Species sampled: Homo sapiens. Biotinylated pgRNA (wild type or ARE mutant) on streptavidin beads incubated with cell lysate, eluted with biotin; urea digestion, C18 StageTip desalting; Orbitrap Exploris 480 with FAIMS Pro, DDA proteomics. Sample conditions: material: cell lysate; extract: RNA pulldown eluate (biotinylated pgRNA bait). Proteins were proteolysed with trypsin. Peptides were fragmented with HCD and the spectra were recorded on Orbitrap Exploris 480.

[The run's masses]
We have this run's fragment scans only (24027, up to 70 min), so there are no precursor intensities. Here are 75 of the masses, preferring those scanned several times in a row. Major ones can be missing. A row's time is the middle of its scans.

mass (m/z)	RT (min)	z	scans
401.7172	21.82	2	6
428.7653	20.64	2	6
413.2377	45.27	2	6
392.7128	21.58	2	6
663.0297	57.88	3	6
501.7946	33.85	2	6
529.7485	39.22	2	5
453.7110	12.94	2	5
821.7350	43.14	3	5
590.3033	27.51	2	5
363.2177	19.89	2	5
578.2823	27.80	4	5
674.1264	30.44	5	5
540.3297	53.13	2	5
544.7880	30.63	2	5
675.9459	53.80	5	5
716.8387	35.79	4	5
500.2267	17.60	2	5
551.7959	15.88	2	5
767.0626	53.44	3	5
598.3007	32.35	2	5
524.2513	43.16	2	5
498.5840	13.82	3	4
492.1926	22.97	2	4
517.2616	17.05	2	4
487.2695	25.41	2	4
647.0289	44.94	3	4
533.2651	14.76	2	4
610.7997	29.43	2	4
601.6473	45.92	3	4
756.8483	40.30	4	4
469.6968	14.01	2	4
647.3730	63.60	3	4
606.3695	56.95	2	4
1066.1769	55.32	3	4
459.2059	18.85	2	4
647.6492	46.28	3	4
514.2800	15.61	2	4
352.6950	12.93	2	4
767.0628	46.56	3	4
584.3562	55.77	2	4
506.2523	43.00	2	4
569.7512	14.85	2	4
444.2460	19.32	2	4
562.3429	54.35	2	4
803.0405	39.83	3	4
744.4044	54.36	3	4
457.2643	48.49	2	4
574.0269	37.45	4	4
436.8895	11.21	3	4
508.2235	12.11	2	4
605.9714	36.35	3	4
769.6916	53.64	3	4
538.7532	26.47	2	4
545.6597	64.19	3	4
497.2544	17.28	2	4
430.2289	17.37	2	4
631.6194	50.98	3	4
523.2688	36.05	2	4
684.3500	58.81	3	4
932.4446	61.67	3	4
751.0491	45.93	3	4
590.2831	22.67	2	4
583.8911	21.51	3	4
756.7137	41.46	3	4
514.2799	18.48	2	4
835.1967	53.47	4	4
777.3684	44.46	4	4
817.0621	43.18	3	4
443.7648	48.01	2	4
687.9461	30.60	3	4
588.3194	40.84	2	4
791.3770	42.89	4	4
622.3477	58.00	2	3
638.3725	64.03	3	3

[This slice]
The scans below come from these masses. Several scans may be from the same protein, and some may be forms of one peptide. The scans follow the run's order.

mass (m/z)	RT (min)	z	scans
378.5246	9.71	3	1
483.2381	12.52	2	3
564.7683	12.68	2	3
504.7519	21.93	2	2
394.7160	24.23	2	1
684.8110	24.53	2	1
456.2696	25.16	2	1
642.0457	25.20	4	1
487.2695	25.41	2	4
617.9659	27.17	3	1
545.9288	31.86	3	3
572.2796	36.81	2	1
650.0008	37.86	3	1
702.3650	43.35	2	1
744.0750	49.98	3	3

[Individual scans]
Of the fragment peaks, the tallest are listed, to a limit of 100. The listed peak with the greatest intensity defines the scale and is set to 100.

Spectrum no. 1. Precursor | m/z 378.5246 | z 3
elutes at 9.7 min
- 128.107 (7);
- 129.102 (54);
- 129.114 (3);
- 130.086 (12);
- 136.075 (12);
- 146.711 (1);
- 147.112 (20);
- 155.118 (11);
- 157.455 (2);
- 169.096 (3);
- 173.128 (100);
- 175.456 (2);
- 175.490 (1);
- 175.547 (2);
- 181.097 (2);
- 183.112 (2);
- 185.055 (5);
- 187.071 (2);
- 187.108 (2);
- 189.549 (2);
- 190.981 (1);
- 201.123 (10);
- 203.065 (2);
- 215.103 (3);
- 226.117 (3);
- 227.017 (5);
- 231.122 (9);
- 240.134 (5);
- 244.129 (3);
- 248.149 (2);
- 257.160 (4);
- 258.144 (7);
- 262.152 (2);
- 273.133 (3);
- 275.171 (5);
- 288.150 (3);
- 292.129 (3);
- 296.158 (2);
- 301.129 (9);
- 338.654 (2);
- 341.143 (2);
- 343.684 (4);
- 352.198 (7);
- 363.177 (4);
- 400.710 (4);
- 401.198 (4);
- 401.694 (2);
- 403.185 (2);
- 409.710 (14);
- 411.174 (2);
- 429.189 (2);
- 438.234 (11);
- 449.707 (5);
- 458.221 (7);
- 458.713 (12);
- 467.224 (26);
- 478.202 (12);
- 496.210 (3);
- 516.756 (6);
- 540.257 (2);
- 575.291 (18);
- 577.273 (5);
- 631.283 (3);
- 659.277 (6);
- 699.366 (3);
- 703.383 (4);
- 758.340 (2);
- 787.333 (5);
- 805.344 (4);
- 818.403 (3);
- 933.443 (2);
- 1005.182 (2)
Matched peaks: y1-H2O+ (129.10), y1-NH3+ (130.09), immonium Y (136.08), y1+ (147.11), a2+ (173.13), b2-H2O+ (183.11), VD-CO internal (187.11), b2+ (201.12), VD internal (215.10), DK internal (244.13), y2-H2O+ (257.16), y2-NH3+ (258.14), HY-CO internal (273.13), y2+ (275.17), y4++ (288.15), YQ internal (292.13), HY internal (301.13), y5-NH3++ (343.68), y5++ (352.20), y6-H2O++ (400.71), y6-NH3++ (401.20), y6++ (409.71), HYQ internal (429.19), y3+ (438.23), y7-H2O++ (458.22), y7-NH3++ (458.71), y7++ (467.22), DDKH internal (496.21), y8++ (516.76), y4+ (575.29), y5+ (703.38), y6+ (818.40), y7+ (933.44)
Assignment: TVDDKHYQK (99%)
Source protein: Alpha-S2-casein (CSN1S2, P02663, Bos taurus), a common contaminant

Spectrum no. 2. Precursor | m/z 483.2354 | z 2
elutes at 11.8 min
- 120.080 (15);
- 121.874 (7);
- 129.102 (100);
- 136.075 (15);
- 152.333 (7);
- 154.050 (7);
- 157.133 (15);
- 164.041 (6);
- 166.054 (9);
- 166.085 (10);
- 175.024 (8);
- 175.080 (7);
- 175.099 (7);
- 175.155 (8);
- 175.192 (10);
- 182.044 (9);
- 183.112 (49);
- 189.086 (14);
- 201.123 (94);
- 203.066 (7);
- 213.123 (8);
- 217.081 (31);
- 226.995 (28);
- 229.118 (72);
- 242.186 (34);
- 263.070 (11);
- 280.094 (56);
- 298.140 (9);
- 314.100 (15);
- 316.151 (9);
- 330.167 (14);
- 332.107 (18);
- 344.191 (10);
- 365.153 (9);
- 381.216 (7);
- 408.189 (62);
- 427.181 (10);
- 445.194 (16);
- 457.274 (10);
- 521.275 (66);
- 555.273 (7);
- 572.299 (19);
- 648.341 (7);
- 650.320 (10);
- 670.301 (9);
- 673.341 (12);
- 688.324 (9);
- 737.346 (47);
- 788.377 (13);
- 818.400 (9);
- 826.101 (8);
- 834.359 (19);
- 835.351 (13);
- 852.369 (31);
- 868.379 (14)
Matched peaks: y1+ (166.05), SE-CO internal (189.09), a2+ (201.12), DS internal (203.07), SE internal (217.08), b2+ (229.12), LK internal (242.19), y2-NH3+ (263.07), y2+ (280.09), b3-H2O+ (298.14), DSE-H2O internal (314.10), b3+ (316.15), SEL internal (330.17), DSE internal (332.11), y3-CH4SO+ (344.19), y3+ (408.19), b4-H2O+ (427.18), b4+ (445.19), y4-CH4SO+ (457.27), y4+ (521.28), y5+ (650.32), y6+ (737.35), y7-CH4SO+ (788.38), y7-H2O+ (834.36), y7-NH3+ (835.35), y7+ (852.37)
Assignment: LDSELKNM(+15.99) (99%)
Source protein: Keratin, type II cytoskeletal 1 (KRT1, P04264) (or a close relative), a common contaminant

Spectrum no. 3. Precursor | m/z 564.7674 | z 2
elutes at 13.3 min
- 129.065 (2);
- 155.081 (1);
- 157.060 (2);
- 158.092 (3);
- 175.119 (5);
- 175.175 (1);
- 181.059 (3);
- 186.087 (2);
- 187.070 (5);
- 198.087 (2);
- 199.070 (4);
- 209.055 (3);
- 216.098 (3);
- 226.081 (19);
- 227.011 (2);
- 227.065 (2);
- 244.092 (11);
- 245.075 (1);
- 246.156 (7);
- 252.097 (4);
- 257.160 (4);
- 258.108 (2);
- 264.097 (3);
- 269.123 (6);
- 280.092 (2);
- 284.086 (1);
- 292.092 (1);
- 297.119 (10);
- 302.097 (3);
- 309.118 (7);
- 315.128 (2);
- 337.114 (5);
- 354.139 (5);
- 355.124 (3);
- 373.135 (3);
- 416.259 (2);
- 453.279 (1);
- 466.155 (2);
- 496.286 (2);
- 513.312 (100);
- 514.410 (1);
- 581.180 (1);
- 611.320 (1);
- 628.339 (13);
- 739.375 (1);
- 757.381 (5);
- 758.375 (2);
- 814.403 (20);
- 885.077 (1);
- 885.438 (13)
Matched peaks: AG internal (129.07), PG internal (155.08), y1-NH3+ (158.09), y1+ (175.12), NA internal (186.09), GE internal (187.07), a2+ (216.10), b2-H2O+ (226.08), b2-NH3+ (227.07), b2+ (244.09), ED internal (245.08), y2+ (246.16), y5++ (257.16), AGE internal (258.11), GED-H2O internal (284.09), b3-H2O+ (297.12), GED internal (302.10), b3+ (315.13), b4-H2O+ (354.14), b4-NH3+ (355.12), AGED internal (373.14), y4+ (416.26), y5-NH3+ (496.29), y5+ (513.31), y6+ (628.34), y7-H2O+ (739.38), y7+ (757.38), y8+ (814.40), y9+ (885.44)
Assignment: ENAGEDPGLAR (99%)
Source protein: Dermcidin (DCD, P81605), a common contaminant

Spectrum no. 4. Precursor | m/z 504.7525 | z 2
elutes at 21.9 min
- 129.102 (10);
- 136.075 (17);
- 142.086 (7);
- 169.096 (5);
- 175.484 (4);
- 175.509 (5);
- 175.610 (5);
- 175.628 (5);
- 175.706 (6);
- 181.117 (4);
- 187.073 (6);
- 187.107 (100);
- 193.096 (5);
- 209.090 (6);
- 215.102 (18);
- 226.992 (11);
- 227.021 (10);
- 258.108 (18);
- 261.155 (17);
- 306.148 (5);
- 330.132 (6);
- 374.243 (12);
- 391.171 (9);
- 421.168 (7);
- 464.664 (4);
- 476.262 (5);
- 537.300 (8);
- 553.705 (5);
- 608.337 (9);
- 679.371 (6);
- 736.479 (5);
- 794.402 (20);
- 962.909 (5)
Matched peaks: y1-H2O+ (129.10), immonium Y (136.08), DA internal (187.07), a2+ (187.11), b2+ (215.10), DAA internal (258.11), y2+ (261.16), b3+ (330.13), y3+ (374.24), DAAY internal (421.17), y4+ (537.30), y5+ (608.34), y6+ (679.37), y7+ (794.40)
Assignment: DVDAAYLNK (99%)
Source protein: Keratin, type II cytoskeletal 4 (KRT4, P19013) (or a close relative), a common contaminant

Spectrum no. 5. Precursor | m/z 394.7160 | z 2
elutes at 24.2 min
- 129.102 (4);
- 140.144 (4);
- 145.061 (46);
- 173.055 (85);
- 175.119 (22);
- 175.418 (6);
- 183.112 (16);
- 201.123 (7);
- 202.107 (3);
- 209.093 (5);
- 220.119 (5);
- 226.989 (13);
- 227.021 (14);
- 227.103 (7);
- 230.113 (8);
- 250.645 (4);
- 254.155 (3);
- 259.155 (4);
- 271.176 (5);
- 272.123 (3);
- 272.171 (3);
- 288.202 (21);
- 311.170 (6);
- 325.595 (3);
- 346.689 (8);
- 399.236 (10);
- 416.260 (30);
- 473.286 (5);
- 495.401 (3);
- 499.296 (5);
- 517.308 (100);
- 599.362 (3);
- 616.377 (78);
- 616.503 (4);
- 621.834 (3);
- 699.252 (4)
Matched peaks: a2+ (145.06), b2+ (173.06), y1+ (175.12), QT internal (230.11), y4-NH3++ (250.65), y4++ (259.16), y2-NH3+ (271.18), b3+ (272.12), y2+ (288.20), y4-H2O+ (499.30), y4+ (517.31), y5+ (616.38)
Assignment: GDVQTIR (65%); alternatively GDVTQIR (25%)
Two adjacent residues could be the other way round.
Source protein: Xin actin-binding repeat-containing protein 1 (XIRP1, Q702N8), if the peptide is right

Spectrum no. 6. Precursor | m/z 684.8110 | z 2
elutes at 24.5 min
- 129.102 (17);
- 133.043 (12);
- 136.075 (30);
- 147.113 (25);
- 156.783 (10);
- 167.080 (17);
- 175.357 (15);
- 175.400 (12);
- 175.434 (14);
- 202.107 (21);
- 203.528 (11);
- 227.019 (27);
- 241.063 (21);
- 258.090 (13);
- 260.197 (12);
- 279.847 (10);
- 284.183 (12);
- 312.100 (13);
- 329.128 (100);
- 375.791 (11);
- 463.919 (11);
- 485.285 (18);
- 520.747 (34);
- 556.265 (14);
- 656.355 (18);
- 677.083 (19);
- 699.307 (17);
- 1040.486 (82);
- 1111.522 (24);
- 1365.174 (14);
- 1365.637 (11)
Matched peaks: y1-H2O+ (129.10), a1+ (133.04), immonium Y (136.08), y1+ (147.11), b2+ (258.09), y2+ (260.20), b3+ (329.13), y8++ (520.75), y9++ (556.27), y8+ (1040.49), y9+ (1111.52)
Assignment: C(+57.02)PAPC(+57.02)QMTYIK (90%)
Source protein: Protein KPLCE (KPLCE, Q5T750)

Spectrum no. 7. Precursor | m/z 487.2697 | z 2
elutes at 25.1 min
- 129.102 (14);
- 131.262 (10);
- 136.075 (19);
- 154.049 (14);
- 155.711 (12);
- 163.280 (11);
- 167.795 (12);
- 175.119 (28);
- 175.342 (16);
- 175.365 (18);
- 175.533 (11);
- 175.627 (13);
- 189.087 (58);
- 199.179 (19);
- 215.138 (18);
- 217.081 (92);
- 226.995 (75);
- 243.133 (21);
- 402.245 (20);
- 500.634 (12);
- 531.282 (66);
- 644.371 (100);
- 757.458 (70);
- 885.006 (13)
Matched peaks: y1+ (175.12), a2+ (189.09), EI-CO internal (215.14), b2+ (217.08), EI internal (243.13), y3+ (402.25), y4+ (531.28), y5+ (644.37), y6+ (757.46)
Assignment: SEIIELNR (99%)
Source protein: Keratin, type II cytoskeletal 3 (KRT3, P12035) (or a close relative), a common contaminant

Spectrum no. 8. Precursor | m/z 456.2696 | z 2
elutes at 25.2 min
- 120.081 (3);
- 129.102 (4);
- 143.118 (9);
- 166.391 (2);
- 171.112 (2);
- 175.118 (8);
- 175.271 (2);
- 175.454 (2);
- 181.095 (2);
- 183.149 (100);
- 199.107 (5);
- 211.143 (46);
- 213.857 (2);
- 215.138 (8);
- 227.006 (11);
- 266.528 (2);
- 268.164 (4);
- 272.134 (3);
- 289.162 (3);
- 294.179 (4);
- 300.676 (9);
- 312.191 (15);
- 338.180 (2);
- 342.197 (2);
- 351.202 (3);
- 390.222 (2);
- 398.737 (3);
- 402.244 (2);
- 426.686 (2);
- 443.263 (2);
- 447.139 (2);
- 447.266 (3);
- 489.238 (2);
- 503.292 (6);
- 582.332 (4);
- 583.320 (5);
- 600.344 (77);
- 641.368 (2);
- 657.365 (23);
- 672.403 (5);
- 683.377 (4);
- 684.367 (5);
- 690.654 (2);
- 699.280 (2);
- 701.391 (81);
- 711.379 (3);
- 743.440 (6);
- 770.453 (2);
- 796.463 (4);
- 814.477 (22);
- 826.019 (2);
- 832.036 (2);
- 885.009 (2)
Matched peaks: TP-CO internal (171.11), y1+ (175.12), TP-H2O internal (181.10), a2+ (183.15), TP internal (199.11), b2+ (211.14), IT internal (215.14), y2-NH3+ (272.13), y2+ (289.16), b3-H2O+ (294.18), y5++ (300.68), b3+ (312.19), y6-H2O++ (342.20), y6++ (351.20), y7-H2O++ (398.74), y3+ (402.24), p-H2O++ (447.27), y4+ (503.29), y5-H2O+ (582.33), y5-NH3+ (583.32), y5+ (600.34), y6-H2O+ (683.38), y6-NH3+ (684.37), y6+ (701.39), y7-H2O+ (796.46), y7+ (814.48)
Assignment: PITPTLNR (99%)
Source protein: Alpha-S2-casein (CSN1S2, P02663, Bos taurus), a common contaminant

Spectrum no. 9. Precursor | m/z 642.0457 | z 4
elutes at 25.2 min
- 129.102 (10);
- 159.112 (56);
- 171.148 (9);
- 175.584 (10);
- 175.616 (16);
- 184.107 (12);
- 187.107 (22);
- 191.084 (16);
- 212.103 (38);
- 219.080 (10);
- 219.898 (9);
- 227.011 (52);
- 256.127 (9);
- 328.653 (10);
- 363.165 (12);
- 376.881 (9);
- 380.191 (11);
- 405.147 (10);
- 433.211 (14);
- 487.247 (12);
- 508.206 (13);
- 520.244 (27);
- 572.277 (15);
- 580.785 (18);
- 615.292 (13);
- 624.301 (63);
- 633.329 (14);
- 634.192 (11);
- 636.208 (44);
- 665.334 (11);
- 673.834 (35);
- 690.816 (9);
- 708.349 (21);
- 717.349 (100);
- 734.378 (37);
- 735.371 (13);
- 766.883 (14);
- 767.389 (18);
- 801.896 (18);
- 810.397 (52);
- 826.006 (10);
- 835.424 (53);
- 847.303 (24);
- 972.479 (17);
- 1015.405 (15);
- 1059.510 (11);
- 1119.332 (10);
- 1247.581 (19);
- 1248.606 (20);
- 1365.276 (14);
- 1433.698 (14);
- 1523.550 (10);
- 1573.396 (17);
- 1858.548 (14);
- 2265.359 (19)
Matched peaks: VS-CO internal (159.11), PN-CO internal (184.11), VS internal (187.11), a2+ (191.08), PN internal (212.10), b2+ (219.08), b4+ (405.15), y5+ (433.21), y6+ (520.24), y12-NH3++ (572.28), y12++ (580.79), y13-H2O++ (615.29), y13++ (624.30), y7+ (633.33), b6+ (636.21), y14++ (673.83), y15-H2O++ (708.35), y15++ (717.35), y8+ (734.38), y16++ (766.88), y16++ 13C (767.39), y17-NH3++ (801.90), y17++ (810.40), y9+ (835.42), b8+ (847.30), y10+ (972.48), b10-H2O+ (1015.41), y11+ (1059.51), y13+ (1247.58), y15+ (1433.70)
Assignment: MSGEC(+57.02)APNVSVSVSTSHTTISGGGSR (99%)
Source protein: Keratin, type II cytoskeletal 1 (KRT1, P04264) (or a close relative), a common contaminant

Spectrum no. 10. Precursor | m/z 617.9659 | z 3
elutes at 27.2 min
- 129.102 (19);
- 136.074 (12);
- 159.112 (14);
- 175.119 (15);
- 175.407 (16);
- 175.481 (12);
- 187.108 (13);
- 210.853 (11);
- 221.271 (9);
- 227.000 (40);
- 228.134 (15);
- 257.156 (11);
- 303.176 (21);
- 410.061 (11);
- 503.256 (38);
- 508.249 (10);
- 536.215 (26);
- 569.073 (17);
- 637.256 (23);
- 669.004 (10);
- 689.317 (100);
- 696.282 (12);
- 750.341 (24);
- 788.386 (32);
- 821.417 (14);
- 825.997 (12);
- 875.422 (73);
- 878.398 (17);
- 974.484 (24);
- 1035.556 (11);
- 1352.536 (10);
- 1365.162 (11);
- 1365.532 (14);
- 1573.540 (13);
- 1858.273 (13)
Matched peaks: VS-CO internal (159.11), y1+ (175.12), VS internal (187.11), QV internal (228.13), b2+ (257.16), y2+ (303.18), y4+ (503.26), b4+ (536.22), b5+ (637.26), y6+ (689.32), b6+ (750.34), y7+ (788.39), y8+ (875.42), b7+ (878.40), y9+ (974.48)
Assignment: KQC(+47.98)QTLQVSVADAEQR (85%)
Source protein: Keratin, type II cytoskeletal 4 (KRT4, P19013) (or a close relative), a common contaminant

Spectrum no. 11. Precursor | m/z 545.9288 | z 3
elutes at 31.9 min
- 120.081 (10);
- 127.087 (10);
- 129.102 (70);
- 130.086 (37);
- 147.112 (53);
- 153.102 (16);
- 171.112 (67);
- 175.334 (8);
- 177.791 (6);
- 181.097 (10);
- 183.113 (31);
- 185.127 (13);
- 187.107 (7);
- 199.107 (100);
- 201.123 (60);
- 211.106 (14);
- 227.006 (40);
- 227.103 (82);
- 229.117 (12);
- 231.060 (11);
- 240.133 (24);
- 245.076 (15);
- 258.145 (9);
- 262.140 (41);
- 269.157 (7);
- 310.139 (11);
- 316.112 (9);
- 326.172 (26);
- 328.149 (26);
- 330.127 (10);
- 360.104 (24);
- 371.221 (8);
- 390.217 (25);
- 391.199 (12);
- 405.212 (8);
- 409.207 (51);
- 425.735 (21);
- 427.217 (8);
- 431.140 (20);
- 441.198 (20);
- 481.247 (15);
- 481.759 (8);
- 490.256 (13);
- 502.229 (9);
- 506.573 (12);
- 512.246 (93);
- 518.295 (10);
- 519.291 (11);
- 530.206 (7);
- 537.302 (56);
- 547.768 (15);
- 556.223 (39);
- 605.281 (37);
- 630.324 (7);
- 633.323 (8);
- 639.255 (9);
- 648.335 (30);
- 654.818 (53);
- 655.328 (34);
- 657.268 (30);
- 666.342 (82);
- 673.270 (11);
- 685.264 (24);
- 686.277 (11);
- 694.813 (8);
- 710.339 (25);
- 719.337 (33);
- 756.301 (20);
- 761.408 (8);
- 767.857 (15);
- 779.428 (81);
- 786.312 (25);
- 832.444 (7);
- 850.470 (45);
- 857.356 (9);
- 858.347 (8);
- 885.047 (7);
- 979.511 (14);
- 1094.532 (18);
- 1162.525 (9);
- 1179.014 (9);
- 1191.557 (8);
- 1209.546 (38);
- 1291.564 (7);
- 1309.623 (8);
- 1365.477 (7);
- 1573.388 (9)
Matched peaks: immonium F (120.08), y1-H2O+ (129.10), y1-NH3+ (130.09), y1+ (147.11), a2+ (171.11), b2-H2O+ (181.10), AL internal (185.13), b2+ (199.11), EV-CO internal (201.12), EV-H2O internal (211.11), PE internal (227.10), EV internal (229.12), DD internal (231.06), EK-H2O internal (240.13), DE internal (245.08), EK internal (258.15), y2+ (262.14), y4++ (269.16), b3-H2O+ (310.14), DEA internal (316.11), PEV internal (326.17), b3+ (328.15), VDD internal (330.13), DDE internal (360.10), y6++ (390.22), y3-H2O+ (391.20), EKF internal (405.21), y3+ (409.21), y7++ (425.74), b4+ (427.22), DDEA internal (431.14), PEVD internal (441.20), y8-H2O++ (481.25), y8++ (490.26), y13+++ (512.25), LEKF internal (518.30), y4-H2O+ (519.29), y4+ (537.30), y9++ (547.77), PEVDD internal (556.22), y10++ (605.28), b6-H2O+ (639.26), y5-H2O+ (648.34), y11++ (654.82), b6+ (657.27), y5+ (666.34), PEVDDE internal (685.26), y12-H2O++ (710.34), y12++ (719.34), y13++ (767.86), y6+ (779.43), b7+ (786.31), y7+ (850.47), b8+ (857.36), y8+ (979.51), y9+ (1094.53), y10-H2O+ (1191.56)
Assignment: TPEVDDEALEKFDK (99%)
Source protein: Beta-lactoglobulin (LGB, P02754, Bos taurus), a common contaminant

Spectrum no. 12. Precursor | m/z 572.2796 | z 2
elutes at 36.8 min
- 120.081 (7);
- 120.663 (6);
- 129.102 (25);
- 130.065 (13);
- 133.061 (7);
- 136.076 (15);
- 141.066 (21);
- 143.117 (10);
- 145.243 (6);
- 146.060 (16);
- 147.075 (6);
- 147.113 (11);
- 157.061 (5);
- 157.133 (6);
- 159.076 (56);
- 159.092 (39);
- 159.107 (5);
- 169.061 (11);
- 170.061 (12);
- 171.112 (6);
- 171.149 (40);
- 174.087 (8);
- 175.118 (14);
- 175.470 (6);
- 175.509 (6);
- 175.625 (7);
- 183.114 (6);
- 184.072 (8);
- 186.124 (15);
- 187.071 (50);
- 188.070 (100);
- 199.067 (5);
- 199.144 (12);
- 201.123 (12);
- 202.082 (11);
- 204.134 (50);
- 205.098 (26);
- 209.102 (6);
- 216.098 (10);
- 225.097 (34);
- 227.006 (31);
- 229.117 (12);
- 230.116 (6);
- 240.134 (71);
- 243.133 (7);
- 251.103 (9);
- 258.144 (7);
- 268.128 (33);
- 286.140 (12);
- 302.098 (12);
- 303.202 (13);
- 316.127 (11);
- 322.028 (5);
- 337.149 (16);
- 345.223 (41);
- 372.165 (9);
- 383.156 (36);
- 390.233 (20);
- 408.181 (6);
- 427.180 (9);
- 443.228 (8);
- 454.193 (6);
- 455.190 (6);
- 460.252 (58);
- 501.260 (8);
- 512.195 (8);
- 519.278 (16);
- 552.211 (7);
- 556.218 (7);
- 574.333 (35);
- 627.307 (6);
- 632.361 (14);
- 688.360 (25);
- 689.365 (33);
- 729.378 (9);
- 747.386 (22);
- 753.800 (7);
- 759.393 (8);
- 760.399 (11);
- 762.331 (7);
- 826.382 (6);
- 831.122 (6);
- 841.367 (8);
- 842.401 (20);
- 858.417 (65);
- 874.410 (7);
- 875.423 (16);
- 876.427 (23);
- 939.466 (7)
Matched peaks: y1-H2O+ (129.10), y1+ (147.11), a2+ (159.08), b2-H2O+ (169.06), y2-H2O+ (186.12), b2+ (187.07), y2+ (204.13), a3+ (258.14), b3-H2O+ (268.13), b3+ (286.14), y3+ (303.20), y4+ (390.23), y5-H2O+ (501.26), b5+ (512.20), y5+ (519.28), y6+ (632.36), y7-H2O+ (729.38), y7+ (747.39), y8+ (858.42)
Assignment: DAVE(-18.01)DLESVGK (65%); alternatively DAVED(-18.01)LESVGK (10%); alternatively D(-18.01)AVEDLESVGK (10%)
The peaks do not settle the modification site.
Source protein: Dermcidin (DCD, P81605), a common contaminant

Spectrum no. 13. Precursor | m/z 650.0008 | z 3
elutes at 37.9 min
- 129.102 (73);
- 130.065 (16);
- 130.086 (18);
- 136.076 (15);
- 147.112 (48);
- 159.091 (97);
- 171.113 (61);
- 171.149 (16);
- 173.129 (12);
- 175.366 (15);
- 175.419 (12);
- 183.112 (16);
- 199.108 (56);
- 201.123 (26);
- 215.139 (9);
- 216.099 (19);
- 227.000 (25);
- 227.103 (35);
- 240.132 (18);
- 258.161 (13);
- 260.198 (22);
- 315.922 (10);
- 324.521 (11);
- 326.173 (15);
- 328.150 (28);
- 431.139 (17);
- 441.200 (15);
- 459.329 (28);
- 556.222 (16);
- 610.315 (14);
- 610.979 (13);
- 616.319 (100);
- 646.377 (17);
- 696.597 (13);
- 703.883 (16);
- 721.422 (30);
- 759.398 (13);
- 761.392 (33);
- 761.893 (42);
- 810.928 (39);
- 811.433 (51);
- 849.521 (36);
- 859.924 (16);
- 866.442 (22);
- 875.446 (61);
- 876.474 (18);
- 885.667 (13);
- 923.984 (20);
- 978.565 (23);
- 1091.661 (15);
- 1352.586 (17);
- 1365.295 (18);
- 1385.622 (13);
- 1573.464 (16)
Relative to scan 11, the neutral mass is about 312.22 Da heavier. Shared peaks include that scan's b2+, b3+ and y1+. Shifted by that mass, divided by the ion's charge: scan 11's y3+ to 721.42 (y6+ here), y4+ to 849.52 (y7+ here), y5+ to 978.57 (y8+ here), y6+ to 1091.66 (y9+ here), y8++ to 646.38 (y11++ here).
Matched peaks: y1-H2O+ (129.10), y1-NH3+ (130.09), y1+ (147.11), a2+ (171.11), b2+ (199.11), y2+ (260.20), PEV internal (326.17), b3+ (328.15), DDEA internal (431.14), PEVD internal (441.20), y4+ (459.33), PEVDD internal (556.22), y16+++ (616.32), y11++ (646.38), y12++ (703.88), y6+ (721.42), y13++ (761.39), y13++ 13C (761.89), y14++ (810.93), y14++ 13C (811.43), y7+ (849.52), y15-H2O++ (866.44), y15++ (875.45), y16++ (923.98), y8+ (978.57), y9+ (1091.66)
Assignment: TPEVDDEALEKFDKALK (99%)
Source protein: Beta-lactoglobulin (LGB, P02754, Bos taurus), a common contaminant

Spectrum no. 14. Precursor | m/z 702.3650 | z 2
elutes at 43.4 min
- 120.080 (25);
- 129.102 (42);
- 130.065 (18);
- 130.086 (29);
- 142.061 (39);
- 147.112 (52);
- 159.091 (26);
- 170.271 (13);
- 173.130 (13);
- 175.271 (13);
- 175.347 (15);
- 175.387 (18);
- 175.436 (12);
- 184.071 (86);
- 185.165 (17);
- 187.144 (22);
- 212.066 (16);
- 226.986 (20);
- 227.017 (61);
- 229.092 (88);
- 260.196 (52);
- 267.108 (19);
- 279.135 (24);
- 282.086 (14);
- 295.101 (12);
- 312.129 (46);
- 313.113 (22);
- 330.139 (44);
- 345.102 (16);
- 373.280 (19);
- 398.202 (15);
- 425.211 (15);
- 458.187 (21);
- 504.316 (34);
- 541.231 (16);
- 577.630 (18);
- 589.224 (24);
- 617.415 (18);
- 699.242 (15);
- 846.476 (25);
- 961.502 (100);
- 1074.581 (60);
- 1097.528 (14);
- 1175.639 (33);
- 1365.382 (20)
Matched peaks: y1-H2O+ (129.10), y1-NH3+ (130.09), y1+ (147.11), b2-NH3+ (212.07), b2+ (229.09), y2+ (260.20), y3+ (373.28), y4+ (504.32), y9+ (1175.64)
Assignment: NNPRDRM(+15.99)MLLK (65%); alternatively NNPRDRMM(+15.99)LLK (15%)
The peaks do not settle the modification site.
Source protein: R3H domain-containing protein 1 (R3HDM1, Q15032), if the peptide is right

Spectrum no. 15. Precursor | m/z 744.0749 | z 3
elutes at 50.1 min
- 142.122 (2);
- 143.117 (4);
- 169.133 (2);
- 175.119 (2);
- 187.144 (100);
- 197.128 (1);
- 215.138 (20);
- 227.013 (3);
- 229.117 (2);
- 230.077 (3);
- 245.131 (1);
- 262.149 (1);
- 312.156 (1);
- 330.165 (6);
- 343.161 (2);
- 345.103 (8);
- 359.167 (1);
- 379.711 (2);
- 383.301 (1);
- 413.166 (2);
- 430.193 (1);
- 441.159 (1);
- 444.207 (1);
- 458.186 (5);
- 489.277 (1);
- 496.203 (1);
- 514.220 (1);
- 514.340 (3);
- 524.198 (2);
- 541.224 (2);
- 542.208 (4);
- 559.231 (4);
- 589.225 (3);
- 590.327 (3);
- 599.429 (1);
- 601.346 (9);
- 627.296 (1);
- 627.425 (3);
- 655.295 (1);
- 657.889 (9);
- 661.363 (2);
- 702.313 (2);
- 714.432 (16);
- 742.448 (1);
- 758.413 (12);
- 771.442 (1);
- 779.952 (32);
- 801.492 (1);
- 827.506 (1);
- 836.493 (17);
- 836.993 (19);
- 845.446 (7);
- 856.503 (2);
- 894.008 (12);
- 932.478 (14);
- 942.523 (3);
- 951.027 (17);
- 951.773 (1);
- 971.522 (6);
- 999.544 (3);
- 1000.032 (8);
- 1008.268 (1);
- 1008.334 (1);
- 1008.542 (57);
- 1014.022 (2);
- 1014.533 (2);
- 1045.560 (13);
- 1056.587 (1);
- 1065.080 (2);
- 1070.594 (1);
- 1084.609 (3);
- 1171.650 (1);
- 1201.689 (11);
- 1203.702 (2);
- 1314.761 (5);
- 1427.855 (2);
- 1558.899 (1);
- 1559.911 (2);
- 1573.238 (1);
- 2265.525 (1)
Matched peaks: none made
Assignment: unassigned

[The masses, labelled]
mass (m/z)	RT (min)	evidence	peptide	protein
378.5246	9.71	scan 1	TVDDKHYQK	CSN1S2 of Bos taurus, a contaminant
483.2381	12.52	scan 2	LDSELKNM(+15.99)	KRT1 (or a close relative), a contaminant
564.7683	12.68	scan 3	ENAGEDPGLAR	DCD, a contaminant
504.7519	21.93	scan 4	DVDAAYLNK	KRT4 (or a close relative), a contaminant
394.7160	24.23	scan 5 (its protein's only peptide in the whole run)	GDVQTIR (uncertain)	XIRP1, if the peptide is right (rests on one peptide)
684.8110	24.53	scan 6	C(+57.02)PAPC(+57.02)QMTYIK	KPLCE
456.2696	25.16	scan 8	PITPTLNR	CSN1S2 of Bos taurus, a contaminant
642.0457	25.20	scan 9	MSGEC(+57.02)APNVSVSVSTSHTTISGGGSR	KRT1 (or a close relative), a contaminant
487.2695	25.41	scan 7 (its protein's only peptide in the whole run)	SEIIELNR	KRT3 (or a close relative), a contaminant (rests on one peptide)
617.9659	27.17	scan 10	KQC(+47.98)QTLQVSVADAEQR	KRT4 (or a close relative), a contaminant
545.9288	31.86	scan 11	TPEVDDEALEKFDK	LGB of Bos taurus, a contaminant
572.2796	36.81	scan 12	DAVE(-18.01)DLESVGK (site uncertain)	DCD, a contaminant
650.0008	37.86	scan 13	TPEVDDEALEKFDKALK	LGB of Bos taurus, a contaminant
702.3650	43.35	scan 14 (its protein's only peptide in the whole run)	NNPRDRM(+15.99)MLLK (uncertain)	R3HDM1, if the peptide is right (rests on one peptide)
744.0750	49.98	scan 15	unlabelled	-

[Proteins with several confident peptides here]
- Scans 1 and 8: 2 peptides of Alpha-S2-casein (CSN1S2, P02663, Bos taurus), a common contaminant. These scans cover residues 87-95 and 133-140 of its 222 residues.
- Scans 2 and 9: 2 peptides of Keratin, type II cytoskeletal 1 (KRT1, P04264), a common contaminant. These scans cover residues 252-259 and 493-518 of its 644 residues. 1 of the peptides could also come from a close relative.
- Scans 3 and 12: 2 peptides of Dermcidin (DCD, P81605), a common contaminant. These scans cover residues 43-53 and 86-96 of its 110 residues.
- Scans 4 and 10: 2 peptides of Keratin, type II cytoskeletal 4 (KRT4, P19013), a common contaminant. These scans cover residues 247-255 and 374-389 of its 520 residues.
- Scans 11 and 13: 2 peptides of Beta-lactoglobulin (LGB, P02754, Bos taurus), a common contaminant. These scans cover residues 141-157 of its 178 residues.